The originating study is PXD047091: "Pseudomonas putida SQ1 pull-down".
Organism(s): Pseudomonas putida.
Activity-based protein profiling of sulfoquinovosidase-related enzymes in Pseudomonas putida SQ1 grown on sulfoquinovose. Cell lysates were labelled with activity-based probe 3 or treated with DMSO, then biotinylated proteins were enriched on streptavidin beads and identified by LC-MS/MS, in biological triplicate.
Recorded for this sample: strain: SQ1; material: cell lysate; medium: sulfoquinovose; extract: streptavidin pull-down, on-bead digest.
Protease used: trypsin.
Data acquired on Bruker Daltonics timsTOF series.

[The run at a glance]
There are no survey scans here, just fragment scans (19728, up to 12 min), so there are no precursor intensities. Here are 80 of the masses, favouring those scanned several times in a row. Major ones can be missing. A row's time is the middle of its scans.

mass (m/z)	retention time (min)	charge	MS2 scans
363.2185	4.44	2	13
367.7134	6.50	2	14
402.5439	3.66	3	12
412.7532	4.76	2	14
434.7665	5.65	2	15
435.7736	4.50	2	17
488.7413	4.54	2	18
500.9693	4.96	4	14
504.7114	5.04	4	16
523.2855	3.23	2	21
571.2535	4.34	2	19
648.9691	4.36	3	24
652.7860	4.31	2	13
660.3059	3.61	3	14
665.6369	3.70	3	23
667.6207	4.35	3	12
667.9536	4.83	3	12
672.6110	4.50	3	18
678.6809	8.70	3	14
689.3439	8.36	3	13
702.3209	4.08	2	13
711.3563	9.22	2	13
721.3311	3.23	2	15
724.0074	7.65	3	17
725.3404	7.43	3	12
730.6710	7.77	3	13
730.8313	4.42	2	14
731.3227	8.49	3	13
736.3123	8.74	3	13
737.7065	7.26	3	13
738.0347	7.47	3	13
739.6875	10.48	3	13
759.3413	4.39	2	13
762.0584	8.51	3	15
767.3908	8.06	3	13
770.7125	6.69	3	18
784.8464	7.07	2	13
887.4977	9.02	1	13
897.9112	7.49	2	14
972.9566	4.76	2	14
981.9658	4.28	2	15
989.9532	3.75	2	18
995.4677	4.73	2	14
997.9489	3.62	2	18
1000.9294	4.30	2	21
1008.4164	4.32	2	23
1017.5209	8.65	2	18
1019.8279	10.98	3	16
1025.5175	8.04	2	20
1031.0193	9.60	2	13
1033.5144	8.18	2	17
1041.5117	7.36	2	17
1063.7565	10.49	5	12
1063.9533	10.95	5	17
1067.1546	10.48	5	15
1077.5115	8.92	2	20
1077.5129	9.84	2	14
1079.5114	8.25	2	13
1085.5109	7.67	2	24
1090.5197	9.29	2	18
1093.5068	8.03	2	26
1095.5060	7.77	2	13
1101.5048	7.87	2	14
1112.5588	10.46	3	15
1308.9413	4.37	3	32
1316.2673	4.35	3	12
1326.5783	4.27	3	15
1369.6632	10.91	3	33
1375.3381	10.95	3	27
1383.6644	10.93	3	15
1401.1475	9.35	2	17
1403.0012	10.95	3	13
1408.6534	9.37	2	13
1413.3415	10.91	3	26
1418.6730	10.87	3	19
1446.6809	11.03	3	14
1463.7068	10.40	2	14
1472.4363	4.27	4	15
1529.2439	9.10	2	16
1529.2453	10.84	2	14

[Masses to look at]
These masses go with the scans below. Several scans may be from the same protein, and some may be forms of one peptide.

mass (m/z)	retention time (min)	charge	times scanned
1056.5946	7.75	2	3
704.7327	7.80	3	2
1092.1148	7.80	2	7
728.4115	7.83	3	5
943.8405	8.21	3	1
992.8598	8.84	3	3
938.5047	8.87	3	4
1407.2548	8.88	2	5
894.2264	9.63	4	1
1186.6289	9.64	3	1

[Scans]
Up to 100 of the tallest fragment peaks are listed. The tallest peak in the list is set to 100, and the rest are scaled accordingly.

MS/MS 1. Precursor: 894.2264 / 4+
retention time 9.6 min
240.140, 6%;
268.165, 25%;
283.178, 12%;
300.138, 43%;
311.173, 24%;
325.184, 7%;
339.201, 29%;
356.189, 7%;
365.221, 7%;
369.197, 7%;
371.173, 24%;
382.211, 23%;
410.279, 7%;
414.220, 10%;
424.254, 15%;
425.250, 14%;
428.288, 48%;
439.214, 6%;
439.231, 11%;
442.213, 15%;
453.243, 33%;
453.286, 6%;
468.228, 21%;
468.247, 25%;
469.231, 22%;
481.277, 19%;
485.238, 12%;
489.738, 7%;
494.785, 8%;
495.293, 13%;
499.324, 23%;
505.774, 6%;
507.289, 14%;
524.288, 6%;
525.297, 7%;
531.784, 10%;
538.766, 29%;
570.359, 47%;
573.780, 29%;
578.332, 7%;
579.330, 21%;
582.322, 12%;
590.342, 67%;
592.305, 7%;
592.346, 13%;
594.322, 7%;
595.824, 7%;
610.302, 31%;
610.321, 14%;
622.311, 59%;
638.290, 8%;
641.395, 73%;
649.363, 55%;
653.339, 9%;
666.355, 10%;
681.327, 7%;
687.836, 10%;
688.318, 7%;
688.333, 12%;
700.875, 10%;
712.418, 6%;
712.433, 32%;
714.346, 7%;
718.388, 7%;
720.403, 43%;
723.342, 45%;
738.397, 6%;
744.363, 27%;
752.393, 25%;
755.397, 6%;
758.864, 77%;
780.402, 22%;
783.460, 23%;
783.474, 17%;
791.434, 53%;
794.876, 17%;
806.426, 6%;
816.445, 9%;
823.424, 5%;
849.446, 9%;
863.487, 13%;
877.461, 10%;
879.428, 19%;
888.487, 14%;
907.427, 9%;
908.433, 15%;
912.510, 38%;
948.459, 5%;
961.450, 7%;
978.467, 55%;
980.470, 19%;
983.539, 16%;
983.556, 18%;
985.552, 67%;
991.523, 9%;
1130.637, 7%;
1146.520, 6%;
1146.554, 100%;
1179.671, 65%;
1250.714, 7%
Peptide call: TPAAQQFYAPAPM[Oxidation]AAAPAAAPVAAAAPVAEAAAAAPALK with an M+1 precursor (moderate); or TPAAQQFYAPAPMAAAPAAAP[Oxidation]VAAAAPVAEAAAAAPALK with an M+1 precursor (very low); or TPAAQQFYAPAPMAAAP[Oxidation]AAAPVAAAAPVAEAAAAAPALK with an M+1 precursor (very low)
Fragment annotation under the best match: 428.29 (y_4+) | 499.32 (y_5+ +A) | 570.36 (y_6+ +A) | 641.40 (y_7+ +A) | 712.43 (y_8+ +A) | 783.47 (y_9+ +A) | 912.51 (y_10+ +E) | 983.56 (y_11+ +A) | 1179.67 (y_13+ +PV) | 590.34 (y_13++) | 1250.71 (y_14+ +A) | 985.55 (y_23++) | 469.23 (b_5+) | 744.36 (b_7+ +QF) | 907.43 (b_8+ +Y) | 978.47 (b_9+ +A) | 1146.55 (b_11+ +PA) | 961.45 (b_9-NH3+) | 879.43 (a_8+) | 268.17 (internal-APV) | 311.17 (internal-AAAP) | 339.20 (internal-AAPV) | 468.25 (internal-PVAEA) | 481.28 (internal-PVAAAA) | 507.29 (internal-PAAAPV) | 908.43 (b_8+ iso1)

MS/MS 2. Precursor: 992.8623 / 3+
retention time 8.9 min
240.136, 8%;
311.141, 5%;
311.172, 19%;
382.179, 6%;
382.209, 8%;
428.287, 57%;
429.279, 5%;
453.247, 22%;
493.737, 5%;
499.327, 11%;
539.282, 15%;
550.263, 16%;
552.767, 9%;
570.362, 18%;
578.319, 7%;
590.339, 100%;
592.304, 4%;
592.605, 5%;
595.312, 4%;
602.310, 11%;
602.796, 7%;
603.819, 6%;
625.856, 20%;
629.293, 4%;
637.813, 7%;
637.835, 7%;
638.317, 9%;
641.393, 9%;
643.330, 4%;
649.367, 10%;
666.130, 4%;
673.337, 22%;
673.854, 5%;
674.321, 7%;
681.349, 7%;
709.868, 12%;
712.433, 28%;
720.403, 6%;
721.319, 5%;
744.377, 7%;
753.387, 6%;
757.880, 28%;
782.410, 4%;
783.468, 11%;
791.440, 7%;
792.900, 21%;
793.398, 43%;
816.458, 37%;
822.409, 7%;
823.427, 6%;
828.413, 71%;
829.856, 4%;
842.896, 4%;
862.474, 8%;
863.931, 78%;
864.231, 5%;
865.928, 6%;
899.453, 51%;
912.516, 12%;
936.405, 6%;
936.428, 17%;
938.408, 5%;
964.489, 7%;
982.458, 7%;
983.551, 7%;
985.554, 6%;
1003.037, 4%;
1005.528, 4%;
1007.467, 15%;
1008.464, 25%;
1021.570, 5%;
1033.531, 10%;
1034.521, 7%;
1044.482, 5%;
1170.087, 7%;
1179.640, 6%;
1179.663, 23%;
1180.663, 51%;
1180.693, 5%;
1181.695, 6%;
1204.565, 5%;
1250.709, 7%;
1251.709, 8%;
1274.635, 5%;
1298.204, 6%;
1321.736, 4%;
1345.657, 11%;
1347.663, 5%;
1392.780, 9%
Peptide call: FYAPAPM[Oxidation]AAAPAAAPVAAAAPVAEAAAAAPALK (high)
Fragment annotation: 428.29 (y_4+) | 499.33 (y_5+ +A) | 570.36 (y_6+ +A) | 641.39 (y_7+ +A) | 712.43 (y_8+ +A) | 783.47 (y_9+ +A) | 912.52 (y_10+ +E) | 983.55 (y_11+ +A) | 1179.66 (y_13+ +PV) | 590.34 (y_13++) | 1250.71 (y_14+ +A) | 625.86 (y_14++) | 1321.74 (y_15+ +A) | 1392.78 (y_16+ +A) | 985.55 (y_23++) | 1298.20 (y_30++) | 311.14 (b_2+ +FY) | 382.18 (b_3+ +A) | 550.26 (b_5+ +PA) | 936.43 (b_9+) | 1007.47 (b_10+ +A) | 240.14 (internal-APA) | 311.17 (internal-AAAP) | 539.28 (internal-PVAEAA) | 1251.71 (y_14+ iso1)

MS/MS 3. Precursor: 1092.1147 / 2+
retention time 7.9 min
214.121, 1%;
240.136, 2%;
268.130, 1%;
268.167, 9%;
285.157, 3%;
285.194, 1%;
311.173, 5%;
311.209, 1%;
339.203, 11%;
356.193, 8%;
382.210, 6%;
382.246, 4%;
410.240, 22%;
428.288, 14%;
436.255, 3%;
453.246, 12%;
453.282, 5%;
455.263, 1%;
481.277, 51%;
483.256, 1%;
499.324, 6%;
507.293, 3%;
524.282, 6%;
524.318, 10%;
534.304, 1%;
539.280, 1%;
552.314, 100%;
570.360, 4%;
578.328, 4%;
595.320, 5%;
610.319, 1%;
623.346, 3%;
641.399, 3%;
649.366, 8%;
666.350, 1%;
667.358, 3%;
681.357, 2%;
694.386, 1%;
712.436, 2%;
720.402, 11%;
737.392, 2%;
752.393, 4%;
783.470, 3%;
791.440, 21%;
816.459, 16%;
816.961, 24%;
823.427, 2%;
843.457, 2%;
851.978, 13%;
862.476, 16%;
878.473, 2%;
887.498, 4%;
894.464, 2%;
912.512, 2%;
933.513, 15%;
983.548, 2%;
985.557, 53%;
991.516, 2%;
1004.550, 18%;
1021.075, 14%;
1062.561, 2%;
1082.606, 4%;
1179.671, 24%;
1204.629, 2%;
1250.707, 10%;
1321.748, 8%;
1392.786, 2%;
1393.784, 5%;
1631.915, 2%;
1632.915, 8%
Against scan 2, the neutral mass is about 793.35 Da lighter. Recurring here: that scan's y_9+, y_10+, y_11+, y_13+, y_14+, y_15+, y_16+ and y_23++. Moved by the same mass: scan 2's b_10+ to 214.12 (b_3+ here).
Peptide call: AAAPAAAPVAAAAPVAEAAAAAPALK (very high)
Fragment annotation: 428.29 (y_4+) | 499.32 (y_5+ +A) | 570.36 (y_6+ +A) | 641.40 (y_7+ +A) | 712.44 (y_8+ +A) | 783.47 (y_9+ +A) | 912.51 (y_10+ +E) | 983.55 (y_11+ +A) | 1179.67 (y_13+ +PV) | 1250.71 (y_14+ +A) | 1321.75 (y_15+ +A) | 1392.79 (y_16+ +A) | 985.56 (y_23++) | 1021.08 (y_24++ +A) | 214.12 (b_3+ +AAA) | 311.17 (b_4+ +P) | 382.21 (b_5+ +A) | 453.25 (b_6+ +A) | 524.28 (b_7+ +A) | 720.40 (b_9+ +PV) | 791.44 (b_10+ +A) | 862.48 (b_11+ +A) | 933.51 (b_12+ +A) | 1004.55 (b_13+ +A) | 268.17 (internal-APV) | 285.16 (internal-AAAA) | 339.20 (internal-AAPV) | 410.24 (internal-PVAAA) | 481.28 (internal-PVAAAA) | 507.29 (internal-PAAAPV) | 539.28 (internal-PVAEAA)

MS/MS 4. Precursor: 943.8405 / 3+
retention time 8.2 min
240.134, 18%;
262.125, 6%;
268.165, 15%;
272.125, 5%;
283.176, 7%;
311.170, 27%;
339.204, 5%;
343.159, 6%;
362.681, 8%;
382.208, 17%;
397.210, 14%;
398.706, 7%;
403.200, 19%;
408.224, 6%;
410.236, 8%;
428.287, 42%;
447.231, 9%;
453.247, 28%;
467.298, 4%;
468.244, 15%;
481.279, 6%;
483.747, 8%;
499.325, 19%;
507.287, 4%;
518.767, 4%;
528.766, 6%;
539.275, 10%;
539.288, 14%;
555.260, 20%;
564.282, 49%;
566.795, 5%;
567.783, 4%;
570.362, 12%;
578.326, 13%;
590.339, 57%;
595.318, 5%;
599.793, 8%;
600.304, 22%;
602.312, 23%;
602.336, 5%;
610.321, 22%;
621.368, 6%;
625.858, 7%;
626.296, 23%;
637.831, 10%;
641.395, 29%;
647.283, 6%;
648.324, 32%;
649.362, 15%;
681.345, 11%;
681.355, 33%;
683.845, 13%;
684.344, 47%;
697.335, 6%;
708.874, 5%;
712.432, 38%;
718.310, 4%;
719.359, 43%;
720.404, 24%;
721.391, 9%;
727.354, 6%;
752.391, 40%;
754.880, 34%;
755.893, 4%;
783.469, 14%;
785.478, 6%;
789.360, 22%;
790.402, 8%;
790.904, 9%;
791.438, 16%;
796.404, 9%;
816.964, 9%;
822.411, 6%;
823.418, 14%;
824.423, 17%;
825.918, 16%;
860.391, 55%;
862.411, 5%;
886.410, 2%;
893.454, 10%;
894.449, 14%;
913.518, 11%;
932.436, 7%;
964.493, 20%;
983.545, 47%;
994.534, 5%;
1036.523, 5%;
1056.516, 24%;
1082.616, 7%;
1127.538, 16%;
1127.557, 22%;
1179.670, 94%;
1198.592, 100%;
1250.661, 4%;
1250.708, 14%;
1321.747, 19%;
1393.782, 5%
Relative to scan 2, this peptide measures about 147.07 Da lighter. The peaks in common include that scan's y_8+, y_9+, y_11+, y_13+, y_13++, y_14+, y_14++ and y_15+. Shifted by that mass: that scan's b_5+ to 403.20 (b_4+ here), b_9+ to 789.36 (b_8+ here), b_10+ to 860.39 (b_9+ here).
Peptide call: YAPAPM[Oxidation]AAAPAAAPVAAAAPVAEAAAAAPALK (high)
Fragment annotation: 428.29 (y_4+) | 499.33 (y_5+ +A) | 570.36 (y_6+ +A) | 641.40 (y_7+ +A) | 712.43 (y_8+ +A) | 783.47 (y_9+ +A) | 983.55 (y_11+ +AE) | 1082.62 (y_12+ +V) | 1179.67 (y_13+ +P) | 590.34 (y_13++) | 1250.71 (y_14+ +A) | 625.86 (y_14++) | 1321.75 (y_15+ +A) | 403.20 (b_4+) | 647.28 (b_6+ +PM[Oxidation]) | 718.31 (b_7+ +A) | 789.36 (b_8+ +A) | 860.39 (b_9+ +A) | 893.45 (b_10-CH4SO+) | 964.49 (b_11-CH4SO+) | 240.13 (internal-APA) | 268.17 (internal-APV) | 272.13 (internal-AEA) | 311.17 (internal-AAAP) | 339.20 (internal-AAPV) | 343.16 (internal-AEAA) | 397.21 (internal-PVAE) | 408.22 (internal-PAAAP) | 410.24 (internal-PVAAA) | 468.24 (internal-PVAEA) | 481.28 (internal-PVAAAA) | 555.26 (internal-PAPM[Oxidation]AA)

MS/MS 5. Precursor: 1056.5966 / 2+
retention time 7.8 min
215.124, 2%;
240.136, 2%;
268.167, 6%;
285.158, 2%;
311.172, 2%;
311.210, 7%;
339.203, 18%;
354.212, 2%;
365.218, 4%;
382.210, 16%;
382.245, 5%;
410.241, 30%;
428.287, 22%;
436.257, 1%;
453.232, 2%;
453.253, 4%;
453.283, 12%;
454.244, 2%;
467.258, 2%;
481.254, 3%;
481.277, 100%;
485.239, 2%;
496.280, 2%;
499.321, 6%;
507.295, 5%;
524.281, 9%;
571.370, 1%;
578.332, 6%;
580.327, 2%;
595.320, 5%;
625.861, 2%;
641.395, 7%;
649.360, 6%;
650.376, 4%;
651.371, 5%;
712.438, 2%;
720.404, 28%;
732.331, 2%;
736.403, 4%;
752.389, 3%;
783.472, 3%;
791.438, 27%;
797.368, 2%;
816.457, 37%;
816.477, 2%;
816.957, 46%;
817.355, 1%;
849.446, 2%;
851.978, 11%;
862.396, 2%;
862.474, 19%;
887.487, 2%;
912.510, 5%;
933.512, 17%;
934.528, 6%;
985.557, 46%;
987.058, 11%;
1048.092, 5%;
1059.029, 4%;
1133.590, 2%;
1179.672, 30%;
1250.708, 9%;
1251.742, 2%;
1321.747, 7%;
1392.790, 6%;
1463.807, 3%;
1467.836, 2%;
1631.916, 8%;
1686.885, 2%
Compared with scan 3, this peptide measures about 71.04 Da lighter. Shared peaks include that scan's y_8+, y_9+, y_10+, y_13+, y_14+, y_15+, y_16+ and y_23++. Moved by the same mass: that scan's b_4+ to 240.14 (b_3+ here), b_5+ to 311.17 (b_4+ here), b_6+ to 382.21 (b_5+ here), b_7+ to 453.25 (b_6+ here), b_9+ to 649.36 (b_8+ here).
Peptide call: AAPAAAPVAAAAPVAEAAAAAPALK (very high)
Fragment annotation: 428.29 (y_4+) | 499.32 (y_5+ +A) | 641.40 (y_7+ +AA) | 712.44 (y_8+ +A) | 783.47 (y_9+ +A) | 912.51 (y_10+ +E) | 1179.67 (y_13+ +PVA) | 1250.71 (y_14+ +A) | 625.86 (y_14++) | 1321.75 (y_15+ +A) | 1392.79 (y_16+ +A) | 1463.81 (y_17+ +A) | 985.56 (y_23++) | 240.14 (b_3+ +AAP) | 311.17 (b_4+ +A) | 382.21 (b_5+ +A) | 453.25 (b_6+ +A) | 649.36 (b_8+ +PV) | 720.40 (b_9+ +A) | 791.44 (b_10+ +A) | 862.47 (b_11+ +A) | 933.51 (b_12+ +A) | 354.21 (a_5+) | 1048.09 (parent-NH3++) | 268.17 (internal-APV) | 339.20 (internal-AAPV) | 410.24 (internal-PVAAA) | 481.28 (internal-PVAAAA) | 507.30 (internal-PAAAPV)

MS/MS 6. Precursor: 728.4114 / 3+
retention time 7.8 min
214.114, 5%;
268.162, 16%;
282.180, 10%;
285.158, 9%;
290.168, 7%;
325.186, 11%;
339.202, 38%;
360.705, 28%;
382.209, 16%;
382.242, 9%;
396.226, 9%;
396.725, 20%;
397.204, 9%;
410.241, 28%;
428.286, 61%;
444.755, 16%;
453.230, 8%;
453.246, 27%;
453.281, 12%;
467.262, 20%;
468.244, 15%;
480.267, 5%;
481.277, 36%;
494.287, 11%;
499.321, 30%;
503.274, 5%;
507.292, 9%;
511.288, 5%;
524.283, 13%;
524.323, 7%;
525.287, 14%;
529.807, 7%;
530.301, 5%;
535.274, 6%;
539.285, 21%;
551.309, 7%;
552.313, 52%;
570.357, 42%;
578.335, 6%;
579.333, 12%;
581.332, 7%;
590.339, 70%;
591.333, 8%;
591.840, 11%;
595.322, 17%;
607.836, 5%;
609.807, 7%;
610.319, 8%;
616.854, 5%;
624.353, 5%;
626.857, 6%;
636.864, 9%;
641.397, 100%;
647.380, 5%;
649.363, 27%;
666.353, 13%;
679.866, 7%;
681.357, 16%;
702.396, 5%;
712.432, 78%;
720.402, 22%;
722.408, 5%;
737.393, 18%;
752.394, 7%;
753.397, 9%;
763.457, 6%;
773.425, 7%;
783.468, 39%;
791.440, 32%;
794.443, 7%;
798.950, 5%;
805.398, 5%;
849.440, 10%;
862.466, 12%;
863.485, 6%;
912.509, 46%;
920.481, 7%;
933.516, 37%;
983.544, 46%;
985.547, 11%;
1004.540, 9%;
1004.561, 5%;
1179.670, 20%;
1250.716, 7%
The same neutral mass as scan 3, at another charge and at about the same time. Recurring here: that scan's y_7+, y_8+, y_9+, y_10+, y_11+, y_13+, y_14+ and y_23++.
Peptide call: AAAPAAAPVAAAAPVAEAAAAAPALK (very high)
Fragment annotation: 428.29 (y_4+) | 499.32 (y_5+ +A) | 570.36 (y_6+ +A) | 641.40 (y_7+ +A) | 712.43 (y_8+ +A) | 783.47 (y_9+ +A) | 912.51 (y_10+ +E) | 983.54 (y_11+ +A) | 1179.67 (y_13+ +PV) | 590.34 (y_13++) | 1250.72 (y_14+ +A) | 985.55 (y_23++) | 382.21 (b_5+) | 453.25 (b_6+ +A) | 524.28 (b_7+ +A) | 720.40 (b_9+ +PV) | 791.44 (b_10+ +A) | 862.47 (b_11+ +A) | 933.52 (b_12+ +A) | 1004.56 (b_13+ +A) | 581.33 (y_13-H2O++) | 616.85 (y_14-H2O++) | 702.40 (b_9-H2O+) | 773.43 (b_10-H2O+) | 722.41 (parent-H2O+++) | 282.18 (internal-PAL) | 339.20 (internal-AAPV) | 397.20 (internal-PVAE) | 410.24 (internal-PVAAA) | 468.24 (internal-PVAEA) | 481.28 (internal-PVAAAA) | 507.29 (internal-PAAAPV) | 539.29 (internal-PVAEAA)

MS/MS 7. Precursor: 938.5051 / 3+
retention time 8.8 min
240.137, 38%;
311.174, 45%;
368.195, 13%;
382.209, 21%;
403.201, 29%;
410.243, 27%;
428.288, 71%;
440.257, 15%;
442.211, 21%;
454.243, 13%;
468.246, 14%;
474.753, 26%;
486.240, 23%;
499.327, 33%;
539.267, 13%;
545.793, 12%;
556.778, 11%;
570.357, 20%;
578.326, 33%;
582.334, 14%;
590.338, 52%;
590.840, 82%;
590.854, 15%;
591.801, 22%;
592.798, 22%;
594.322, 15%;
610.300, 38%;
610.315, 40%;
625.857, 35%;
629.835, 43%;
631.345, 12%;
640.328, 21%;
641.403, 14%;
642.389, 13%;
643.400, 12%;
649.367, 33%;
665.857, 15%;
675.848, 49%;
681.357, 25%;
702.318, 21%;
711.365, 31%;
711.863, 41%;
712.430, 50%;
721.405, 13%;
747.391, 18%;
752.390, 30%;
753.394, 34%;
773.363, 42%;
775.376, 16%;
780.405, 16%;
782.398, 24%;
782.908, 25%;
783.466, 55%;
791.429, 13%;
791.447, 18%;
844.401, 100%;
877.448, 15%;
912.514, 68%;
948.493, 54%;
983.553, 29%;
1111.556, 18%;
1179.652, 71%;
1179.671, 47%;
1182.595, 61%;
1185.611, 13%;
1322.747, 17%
Relative to scan 4, this peptide measures about 16.01 Da lighter. Shared peaks include that scan's y_6+, y_7+, y_8+, y_9+, y_11+, y_13+, y_13++ and y_14++. Moved by the same mass: scan 4's b_7+ to 702.32, b_8+ to 773.36, b_9+ to 844.40.
Peptide call: YAPAPMAAAPAAAPVAAAAPVAEAAAAAPALK (high)
Fragment annotation: 428.29 (y_4+) | 499.33 (y_5+ +A) | 570.36 (y_6+ +A) | 641.40 (y_7+ +A) | 712.43 (y_8+ +A) | 783.47 (y_9+ +A) | 912.51 (y_10+ +E) | 983.55 (y_11+ +A) | 1179.67 (y_13+ +PV) | 590.34 (y_13++) | 625.86 (y_14++ +A) | 403.20 (b_4+) | 702.32 (b_7+ +PMA) | 773.36 (b_8+ +A) | 844.40 (b_9+ +A) | 442.21 (internal-PMAAA) | 468.25 (internal-PVAEA) | 539.27 (internal-PAPMAA)

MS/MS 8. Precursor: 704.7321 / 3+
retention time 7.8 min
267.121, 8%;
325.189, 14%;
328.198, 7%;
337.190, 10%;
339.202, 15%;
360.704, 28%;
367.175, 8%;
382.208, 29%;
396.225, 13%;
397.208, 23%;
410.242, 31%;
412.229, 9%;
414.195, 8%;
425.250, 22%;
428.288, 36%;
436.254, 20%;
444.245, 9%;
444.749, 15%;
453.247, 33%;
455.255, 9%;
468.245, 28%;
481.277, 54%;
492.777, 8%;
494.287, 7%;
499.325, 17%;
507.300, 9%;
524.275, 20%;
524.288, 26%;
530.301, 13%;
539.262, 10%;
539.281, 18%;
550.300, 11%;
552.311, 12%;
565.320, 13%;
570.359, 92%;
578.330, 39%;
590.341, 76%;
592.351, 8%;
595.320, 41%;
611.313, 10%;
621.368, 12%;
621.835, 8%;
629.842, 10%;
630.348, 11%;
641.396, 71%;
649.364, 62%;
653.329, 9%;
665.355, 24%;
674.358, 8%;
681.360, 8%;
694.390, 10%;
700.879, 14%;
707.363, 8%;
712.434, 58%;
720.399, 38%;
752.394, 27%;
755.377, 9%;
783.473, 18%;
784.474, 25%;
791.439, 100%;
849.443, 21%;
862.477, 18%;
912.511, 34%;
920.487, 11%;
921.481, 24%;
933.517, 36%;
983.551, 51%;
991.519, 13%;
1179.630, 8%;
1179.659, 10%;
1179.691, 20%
The same neutral mass as scan 5, at another charge and at about the same time. Recurring here: that scan's b_12+, y_4+, y_5+, y_7+, y_8+, y_9+, y_10+ and y_13+.
Peptide call: AAPAAAPVAAAAPVAEAAAAAPALK (very high)
Fragment annotation: 428.29 (y_4+) | 499.33 (y_5+ +A) | 570.36 (y_6+ +A) | 641.40 (y_7+ +A) | 712.43 (y_8+ +A) | 783.47 (y_9+ +A) | 912.51 (y_10+ +E) | 983.55 (y_11+ +A) | 1179.66 (y_13+ +PV) | 590.34 (y_13++) | 382.21 (b_5+) | 453.25 (b_6+ +A) | 550.30 (b_7+ +P) | 649.36 (b_8+ +V) | 720.40 (b_9+ +A) | 791.44 (b_10+ +A) | 862.48 (b_11+ +A) | 933.52 (b_12+ +A) | 425.25 (a_6+) | 621.37 (a_8+) | 339.20 (internal-AAPV) | 397.21 (internal-PVAE) | 410.24 (internal-PVAAA) | 468.25 (internal-PVAEA) | 481.28 (internal-PVAAAA) | 539.28 (internal-PVAEAA)

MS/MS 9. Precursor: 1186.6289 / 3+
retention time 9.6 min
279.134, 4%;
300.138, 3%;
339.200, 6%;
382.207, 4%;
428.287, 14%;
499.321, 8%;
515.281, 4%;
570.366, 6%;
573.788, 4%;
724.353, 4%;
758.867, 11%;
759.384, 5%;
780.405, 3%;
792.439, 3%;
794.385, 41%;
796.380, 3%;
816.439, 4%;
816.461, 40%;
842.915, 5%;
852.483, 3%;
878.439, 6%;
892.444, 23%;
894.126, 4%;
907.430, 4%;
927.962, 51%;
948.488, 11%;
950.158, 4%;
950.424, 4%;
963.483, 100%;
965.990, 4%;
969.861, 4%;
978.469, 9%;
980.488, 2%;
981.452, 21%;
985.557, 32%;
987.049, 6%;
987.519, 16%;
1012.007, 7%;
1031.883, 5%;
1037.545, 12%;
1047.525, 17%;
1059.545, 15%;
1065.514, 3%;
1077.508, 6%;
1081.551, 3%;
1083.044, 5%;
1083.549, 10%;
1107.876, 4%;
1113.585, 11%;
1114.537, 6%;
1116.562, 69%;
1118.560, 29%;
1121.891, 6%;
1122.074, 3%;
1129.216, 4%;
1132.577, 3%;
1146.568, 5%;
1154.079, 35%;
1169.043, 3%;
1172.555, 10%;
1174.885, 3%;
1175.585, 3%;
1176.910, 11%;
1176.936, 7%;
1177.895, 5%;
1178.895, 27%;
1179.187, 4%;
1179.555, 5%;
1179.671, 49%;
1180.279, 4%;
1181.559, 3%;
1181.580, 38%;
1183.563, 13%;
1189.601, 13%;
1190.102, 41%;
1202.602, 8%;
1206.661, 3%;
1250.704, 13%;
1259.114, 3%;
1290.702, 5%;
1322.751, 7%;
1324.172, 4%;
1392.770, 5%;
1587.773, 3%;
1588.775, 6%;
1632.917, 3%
Peptide call: TPAAQQFYAPAPMAAAPAAAPVAAAAPVAEAAAAAPALK with an M+1 precursor (moderate); or PTAAQQFYAPAPMAAAPAAAPVAAAAPVAEAAAAAPALK with an M+1 precursor (very low)
Fragment annotation under the best match: 428.29 (y_4+) | 499.32 (y_5+ +A) | 570.37 (y_6+ +A) | 1179.67 (y_13+) | 1250.70 (y_14+ +A) | 1392.77 (y_16+ +AA) | 985.56 (y_23++) | 907.43 (b_8+) | 978.47 (b_9+ +A) | 1146.57 (b_11+ +PA) | 1587.77 (b_16+) | 1118.56 (a_11+) | 1180.28 (parent-H2O+++) | 1588.78 (b_16+ iso1)

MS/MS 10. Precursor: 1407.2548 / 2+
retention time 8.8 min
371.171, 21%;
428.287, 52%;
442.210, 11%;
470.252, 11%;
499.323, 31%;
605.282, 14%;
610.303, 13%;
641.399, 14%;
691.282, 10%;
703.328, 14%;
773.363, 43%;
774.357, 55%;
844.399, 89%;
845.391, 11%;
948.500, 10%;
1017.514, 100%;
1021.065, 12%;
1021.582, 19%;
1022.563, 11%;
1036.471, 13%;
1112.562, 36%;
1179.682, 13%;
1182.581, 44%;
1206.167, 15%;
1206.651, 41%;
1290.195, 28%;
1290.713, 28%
The same neutral mass as scan 7, in a different charge state and at about the same time. The peaks in common include that scan's b_8+, b_9+, y_4+, y_5+, y_7+ and y_13+.
Peptide call: YAPAPMAAAPAAAPVAAAAPVAEAAAAAPALK (high)
Fragment annotation: 428.29 (y_4+) | 499.32 (y_5+ +A) | 641.40 (y_7+ +AA) | 1179.68 (y_13+) | 1021.07 (y_24++) | 1206.17 (y_28++) | 1290.20 (y_30++ +PA) | 773.36 (b_8+) | 844.40 (b_9+ +A) | 371.17 (internal-APMA) | 442.21 (internal-PMAAA)

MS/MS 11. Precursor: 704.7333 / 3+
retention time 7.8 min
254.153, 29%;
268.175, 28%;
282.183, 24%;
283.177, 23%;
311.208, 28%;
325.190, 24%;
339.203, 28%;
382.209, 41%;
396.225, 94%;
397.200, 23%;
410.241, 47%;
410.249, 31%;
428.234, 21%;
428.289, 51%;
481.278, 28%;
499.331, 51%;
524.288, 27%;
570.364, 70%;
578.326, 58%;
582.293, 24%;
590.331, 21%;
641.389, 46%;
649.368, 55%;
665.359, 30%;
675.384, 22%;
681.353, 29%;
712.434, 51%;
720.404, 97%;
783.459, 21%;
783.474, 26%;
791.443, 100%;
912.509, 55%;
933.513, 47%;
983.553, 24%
Same neutral mass as scan 5, in a different charge state and at about the same time. The peaks in common include that scan's b_10+, b_12+, y_4+, y_5+, y_7+, y_8+, y_9+ and y_10+.
Peptide call: AAPAAAPVAAAAPVAEAAAAAPALK (very high)
Fragment annotation: 428.29 (y_4+) | 499.33 (y_5+ +A) | 570.36 (y_6+ +A) | 641.39 (y_7+ +A) | 712.43 (y_8+ +A) | 783.47 (y_9+ +A) | 912.51 (y_10+ +E) | 983.55 (y_11+ +A) | 590.33 (y_13++ +PV) | 382.21 (b_5+) | 649.37 (b_8+ +APV) | 720.40 (b_9+ +A) | 791.44 (b_10+ +A) | 933.51 (b_12+ +AA) | 282.18 (internal-PAL) | 339.20 (internal-AAPV) | 410.24 (internal-PVAAA) | 481.28 (internal-PVAAAA)

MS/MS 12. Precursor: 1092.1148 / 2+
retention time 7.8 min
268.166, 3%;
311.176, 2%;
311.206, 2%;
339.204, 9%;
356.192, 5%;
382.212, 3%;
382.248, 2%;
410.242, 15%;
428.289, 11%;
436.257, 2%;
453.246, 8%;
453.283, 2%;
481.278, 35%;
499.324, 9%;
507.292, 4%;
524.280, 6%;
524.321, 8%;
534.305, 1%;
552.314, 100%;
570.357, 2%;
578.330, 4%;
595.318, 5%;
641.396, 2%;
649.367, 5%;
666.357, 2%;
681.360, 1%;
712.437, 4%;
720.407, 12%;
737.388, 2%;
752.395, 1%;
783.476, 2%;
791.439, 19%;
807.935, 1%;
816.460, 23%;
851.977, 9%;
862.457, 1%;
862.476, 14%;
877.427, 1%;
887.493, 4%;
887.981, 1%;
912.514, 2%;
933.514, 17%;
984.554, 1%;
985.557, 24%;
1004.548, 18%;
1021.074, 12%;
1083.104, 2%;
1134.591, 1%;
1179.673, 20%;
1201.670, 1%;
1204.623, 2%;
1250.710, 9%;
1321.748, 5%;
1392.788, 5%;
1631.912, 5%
Same precursor as scan 3 and at about the same time. Shared peaks include scan 3's y_9+, y_10+, y_13+, y_14+, y_15+, y_16+, y_23++ and y_24++.
Peptide call: AAAPAAAPVAAAAPVAEAAAAAPALK (very high)
Fragment annotation: 428.29 (y_4+) | 499.32 (y_5+ +A) | 570.36 (y_6+ +A) | 641.40 (y_7+ +A) | 712.44 (y_8+ +A) | 783.48 (y_9+ +A) | 912.51 (y_10+ +E) | 1179.67 (y_13+ +PVA) | 1250.71 (y_14+ +A) | 1321.75 (y_15+ +A) | 1392.79 (y_16+ +A) | 985.56 (y_23++) | 1021.07 (y_24++ +A) | 311.18 (b_4+) | 382.21 (b_5+ +A) | 453.25 (b_6+ +A) | 524.28 (b_7+ +A) | 720.41 (b_9+ +PV) | 791.44 (b_10+ +A) | 862.48 (b_11+ +A) | 933.51 (b_12+ +A) | 1004.55 (b_13+ +A) | 1083.10 (parent-H2O++) | 268.17 (internal-APV) | 339.20 (internal-AAPV) | 410.24 (internal-PVAAA) | 481.28 (internal-PVAAAA) | 507.29 (internal-PAAAPV)

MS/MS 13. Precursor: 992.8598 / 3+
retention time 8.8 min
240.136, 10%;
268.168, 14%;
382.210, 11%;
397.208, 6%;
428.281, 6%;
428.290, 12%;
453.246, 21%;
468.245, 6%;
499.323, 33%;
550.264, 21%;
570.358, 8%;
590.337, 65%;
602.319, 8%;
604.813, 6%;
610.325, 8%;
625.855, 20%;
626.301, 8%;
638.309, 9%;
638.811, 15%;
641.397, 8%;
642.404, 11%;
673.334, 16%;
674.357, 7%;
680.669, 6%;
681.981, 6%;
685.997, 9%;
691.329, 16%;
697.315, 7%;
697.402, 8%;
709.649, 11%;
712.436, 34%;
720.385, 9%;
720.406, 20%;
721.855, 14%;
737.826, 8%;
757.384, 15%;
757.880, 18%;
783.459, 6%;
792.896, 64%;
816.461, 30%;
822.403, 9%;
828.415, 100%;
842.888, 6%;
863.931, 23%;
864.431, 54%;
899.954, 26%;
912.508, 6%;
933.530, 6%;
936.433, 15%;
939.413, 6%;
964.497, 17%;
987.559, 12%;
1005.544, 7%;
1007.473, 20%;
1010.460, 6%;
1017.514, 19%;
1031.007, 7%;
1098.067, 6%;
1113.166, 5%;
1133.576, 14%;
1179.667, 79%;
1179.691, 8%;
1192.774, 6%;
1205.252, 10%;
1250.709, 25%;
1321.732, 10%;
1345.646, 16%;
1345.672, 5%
Same precursor as scan 2 and at about the same time. Shared peaks include that scan's y_8+, y_9+, y_10+, y_13+, y_13++, y_14+, y_14++ and y_15+.
Peptide call: FYAPAPM[Oxidation]AAAPAAAPVAAAAPVAEAAAAAPALK (high)
Fragment annotation: 428.29 (y_4+) | 499.32 (y_5+ +A) | 570.36 (y_6+ +A) | 641.40 (y_7+ +A) | 712.44 (y_8+ +A) | 783.46 (y_9+ +A) | 912.51 (y_10+ +E) | 1179.67 (y_13+ +PVA) | 590.34 (y_13++) | 1250.71 (y_14+ +A) | 625.86 (y_14++) | 1321.73 (y_15+ +A) | 550.26 (b_5+) | 936.43 (b_9+) | 1007.47 (b_10+ +A) | 397.21 (internal-PVAE) | 468.25 (internal-PVAEA)

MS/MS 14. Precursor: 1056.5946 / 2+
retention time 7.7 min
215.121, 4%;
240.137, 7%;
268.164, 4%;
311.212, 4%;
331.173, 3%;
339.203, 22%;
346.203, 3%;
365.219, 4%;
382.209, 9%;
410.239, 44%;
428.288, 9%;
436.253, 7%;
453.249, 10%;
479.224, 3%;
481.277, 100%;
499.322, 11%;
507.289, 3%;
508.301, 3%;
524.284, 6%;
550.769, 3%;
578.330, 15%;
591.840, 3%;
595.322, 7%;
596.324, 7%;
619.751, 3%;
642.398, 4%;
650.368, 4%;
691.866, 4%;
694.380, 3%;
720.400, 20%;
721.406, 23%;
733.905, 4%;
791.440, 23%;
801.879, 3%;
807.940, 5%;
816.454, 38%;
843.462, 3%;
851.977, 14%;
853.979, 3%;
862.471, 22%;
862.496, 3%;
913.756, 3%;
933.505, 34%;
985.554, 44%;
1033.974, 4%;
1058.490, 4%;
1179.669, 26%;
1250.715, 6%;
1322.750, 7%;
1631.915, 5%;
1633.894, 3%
Same neutral mass as scan 8, in a different charge state and at about the same time. Recurring here: that scan's b_6+, b_9+, b_10+, b_11+, b_12+, y_4+, y_5+ and y_13+.
Peptide call: AAPAAAPVAAAAPVAEAAAAAPALK (high)
Fragment annotation: 428.29 (y_4+) | 499.32 (y_5+ +A) | 1179.67 (y_13+) | 1250.72 (y_14+ +A) | 985.55 (y_23++) | 240.14 (b_3+ +AAP) | 382.21 (b_5+ +AA) | 453.25 (b_6+ +A) | 720.40 (b_9+ +PVA) | 791.44 (b_10+ +A) | 862.47 (b_11+ +A) | 933.51 (b_12+ +A) | 268.16 (internal-APV) | 339.20 (internal-AAPV) | 410.24 (internal-PVAAA) | 481.28 (internal-PVAAAA) | 507.29 (internal-PAAAPV)

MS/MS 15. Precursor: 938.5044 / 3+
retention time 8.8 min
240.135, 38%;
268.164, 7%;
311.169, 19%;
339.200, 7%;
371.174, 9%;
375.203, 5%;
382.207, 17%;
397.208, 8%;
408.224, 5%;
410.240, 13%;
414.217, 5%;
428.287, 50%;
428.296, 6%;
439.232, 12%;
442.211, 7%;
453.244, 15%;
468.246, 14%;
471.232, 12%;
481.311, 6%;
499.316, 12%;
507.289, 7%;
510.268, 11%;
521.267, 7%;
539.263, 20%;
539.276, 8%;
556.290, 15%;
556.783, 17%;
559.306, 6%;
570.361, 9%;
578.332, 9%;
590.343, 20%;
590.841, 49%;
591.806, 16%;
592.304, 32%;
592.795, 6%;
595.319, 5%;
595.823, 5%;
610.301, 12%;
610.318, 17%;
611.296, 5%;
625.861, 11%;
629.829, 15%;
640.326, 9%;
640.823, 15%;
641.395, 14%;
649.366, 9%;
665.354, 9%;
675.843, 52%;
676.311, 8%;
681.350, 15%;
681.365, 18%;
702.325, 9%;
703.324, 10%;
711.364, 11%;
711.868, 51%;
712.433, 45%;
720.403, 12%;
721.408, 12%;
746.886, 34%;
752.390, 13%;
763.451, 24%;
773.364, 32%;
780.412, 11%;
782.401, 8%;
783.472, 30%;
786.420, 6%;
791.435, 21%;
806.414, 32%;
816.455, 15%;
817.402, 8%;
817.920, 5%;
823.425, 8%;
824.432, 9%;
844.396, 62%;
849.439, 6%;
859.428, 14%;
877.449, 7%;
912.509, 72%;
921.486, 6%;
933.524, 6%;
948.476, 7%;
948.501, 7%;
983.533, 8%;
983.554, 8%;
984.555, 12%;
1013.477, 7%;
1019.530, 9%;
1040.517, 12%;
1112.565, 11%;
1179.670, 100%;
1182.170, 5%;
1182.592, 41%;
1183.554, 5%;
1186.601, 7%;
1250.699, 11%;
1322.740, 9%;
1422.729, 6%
Same precursor as scan 7 and at about the same time. The peaks in common include scan 7's y_7+, y_8+, y_9+, y_10+, y_11+, y_13+, y_13++ and y_14++.
Peptide call: YAPAPMAAAPAAAPVAAAAPVAEAAAAAPALK (high)
Fragment annotation: 428.29 (y_4+) | 499.32 (y_5+ +A) | 570.36 (y_6+ +A) | 641.40 (y_7+ +A) | 712.43 (y_8+ +A) | 783.47 (y_9+ +A) | 912.51 (y_10+ +E) | 983.55 (y_11+ +A) | 1179.67 (y_13+ +PV) | 590.34 (y_13++) | 1250.70 (y_14+ +A) | 625.86 (y_14++) | 702.33 (b_7+) | 773.36 (b_8+ +A) | 844.40 (b_9+ +A) | 240.14 (internal-APA) | 268.16 (internal-APV) | 311.17 (internal-AAAP) | 339.20 (internal-AAPV) | 371.17 (internal-APMA) | 397.21 (internal-PVAE) | 408.22 (internal-PAAAP) | 410.24 (internal-PVAAA) | 442.21 (internal-PMAAA) | 468.25 (internal-PVAEA) | 507.29 (internal-PAAAPV) | 539.26 (internal-PAPMAA)

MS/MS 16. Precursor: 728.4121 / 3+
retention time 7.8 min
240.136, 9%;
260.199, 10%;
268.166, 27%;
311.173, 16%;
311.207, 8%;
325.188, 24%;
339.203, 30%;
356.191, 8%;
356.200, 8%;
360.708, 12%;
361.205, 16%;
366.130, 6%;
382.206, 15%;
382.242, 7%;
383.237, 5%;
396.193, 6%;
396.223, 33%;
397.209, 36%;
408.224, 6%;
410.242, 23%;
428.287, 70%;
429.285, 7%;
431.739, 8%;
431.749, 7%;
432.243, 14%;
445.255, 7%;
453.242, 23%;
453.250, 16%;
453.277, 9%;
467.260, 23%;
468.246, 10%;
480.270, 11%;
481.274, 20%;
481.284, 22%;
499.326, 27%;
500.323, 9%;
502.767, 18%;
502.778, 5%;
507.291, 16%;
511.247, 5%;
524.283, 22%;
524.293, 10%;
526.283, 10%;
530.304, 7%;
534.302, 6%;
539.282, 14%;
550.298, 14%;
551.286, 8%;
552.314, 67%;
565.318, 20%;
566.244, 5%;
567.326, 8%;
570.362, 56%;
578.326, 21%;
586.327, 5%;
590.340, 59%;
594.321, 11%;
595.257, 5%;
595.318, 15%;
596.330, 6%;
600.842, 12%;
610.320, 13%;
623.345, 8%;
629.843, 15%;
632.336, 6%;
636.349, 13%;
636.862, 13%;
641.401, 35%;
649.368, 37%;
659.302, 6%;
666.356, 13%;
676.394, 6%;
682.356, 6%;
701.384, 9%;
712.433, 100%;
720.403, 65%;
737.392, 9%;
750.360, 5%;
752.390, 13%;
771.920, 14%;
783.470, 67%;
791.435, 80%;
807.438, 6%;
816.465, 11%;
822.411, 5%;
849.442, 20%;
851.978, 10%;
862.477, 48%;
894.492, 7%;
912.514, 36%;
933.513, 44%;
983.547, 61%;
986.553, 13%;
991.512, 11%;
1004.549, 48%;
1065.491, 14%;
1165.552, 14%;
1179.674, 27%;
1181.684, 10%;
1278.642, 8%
Same neutral mass as scan 3, in a different charge state and at about the same time. Recurring here: scan 3's y_5+, y_6+, y_7+, y_8+, y_9+, y_10+, y_11+ and y_13+.
Peptide call: AAAPAAAPVAAAAPVAEAAAAAPALK (very high)
Fragment annotation: 260.20 (y_2+ +LK) | 428.29 (y_4+ +PA) | 499.33 (y_5+ +A) | 570.36 (y_6+ +A) | 641.40 (y_7+ +A) | 712.43 (y_8+ +A) | 783.47 (y_9+ +A) | 912.51 (y_10+ +E) | 983.55 (y_11+ +A) | 1179.67 (y_13+ +PV) | 590.34 (y_13++) | 311.17 (b_4+) | 382.21 (b_5+ +A) | 453.24 (b_6+ +A) | 524.28 (b_7+ +A) | 720.40 (b_9+ +PV) | 791.44 (b_10+ +A) | 862.48 (b_11+ +A) | 933.51 (b_12+ +A) | 1004.55 (b_13+ +A) | 894.49 (y_10-H2O+) | 986.55 (b_13-H2O+) | 240.14 (internal-AAP) | 268.17 (internal-APV) | 339.20 (internal-AAPV) | 397.21 (internal-PVAE) | 408.22 (internal-PAAAP) | 410.24 (internal-PVAAA) | 468.25 (internal-PVAEA) | 481.27 (internal-PVAAAA) | 507.29 (internal-PAAAPV) | 539.28 (internal-PVAEAA)

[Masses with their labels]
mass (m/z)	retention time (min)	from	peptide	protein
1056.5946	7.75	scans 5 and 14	AAPAAAPVAAAAPVAEAAAAAPALK	a variant or close relative of Biotin carboxyl carrier protein of acetyl-CoA carboxylase (A0A1Y3LEW6)
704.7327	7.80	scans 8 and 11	AAPAAAPVAAAAPVAEAAAAAPALK	a variant or close relative of Biotin carboxyl carrier protein of acetyl-CoA carboxylase (A0A1Y3LEW6)
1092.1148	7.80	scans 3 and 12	AAAPAAAPVAAAAPVAEAAAAAPALK	a variant or close relative of Biotin carboxyl carrier protein of acetyl-CoA carboxylase (A0A1Y3LEW6)
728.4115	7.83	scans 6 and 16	AAAPAAAPVAAAAPVAEAAAAAPALK	a variant or close relative of Biotin carboxyl carrier protein of acetyl-CoA carboxylase (A0A1Y3LEW6)
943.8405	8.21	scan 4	YAPAPM[Oxidation]AAAPAAAPVAAAAPVAEAAAAAPALK	a variant or close relative of Biotin carboxyl carrier protein of acetyl-CoA carboxylase (A0A1Y3LEW6)
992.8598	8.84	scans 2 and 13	FYAPAPM[Oxidation]AAAPAAAPVAAAAPVAEAAAAAPALK	a variant or close relative of Biotin carboxyl carrier protein of acetyl-CoA carboxylase (A0A1Y3LEW6)
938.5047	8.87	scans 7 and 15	YAPAPMAAAPAAAPVAAAAPVAEAAAAAPALK	a variant or close relative of Biotin carboxyl carrier protein of acetyl-CoA carboxylase (A0A1Y3LEW6)
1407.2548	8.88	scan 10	YAPAPMAAAPAAAPVAAAAPVAEAAAAAPALK	a variant or close relative of Biotin carboxyl carrier protein of acetyl-CoA carboxylase (A0A1Y3LEW6)
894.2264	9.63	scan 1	TPAAQQFYAPAPM[Oxidation]AAAPAAAPVAAAAPVAEAAAAAPALK with an M+1 precursor (site uncertain)	a variant or close relative of Biotin carboxyl carrier protein of acetyl-CoA carboxylase (A0A1Y3LEW6)
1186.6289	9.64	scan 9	TPAAQQFYAPAPMAAAPAAAPVAAAAPVAEAAAAAPALK with an M+1 precursor (uncertain)	a variant or close relative of Biotin carboxyl carrier protein of acetyl-CoA carboxylase (A0A1Y3LEW6), if the peptide is right

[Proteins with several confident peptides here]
- Scans 1, 2, 3, 4, 5, 6, 7, 8, 10, 11, 12, 13, 14, 15 and 16: 5 peptides of Biotin carboxyl carrier protein of acetyl-CoA carboxylase (B8W72_06200, A0A1Y3LEW6) or of its close relatives. Scan 9 may belong here too.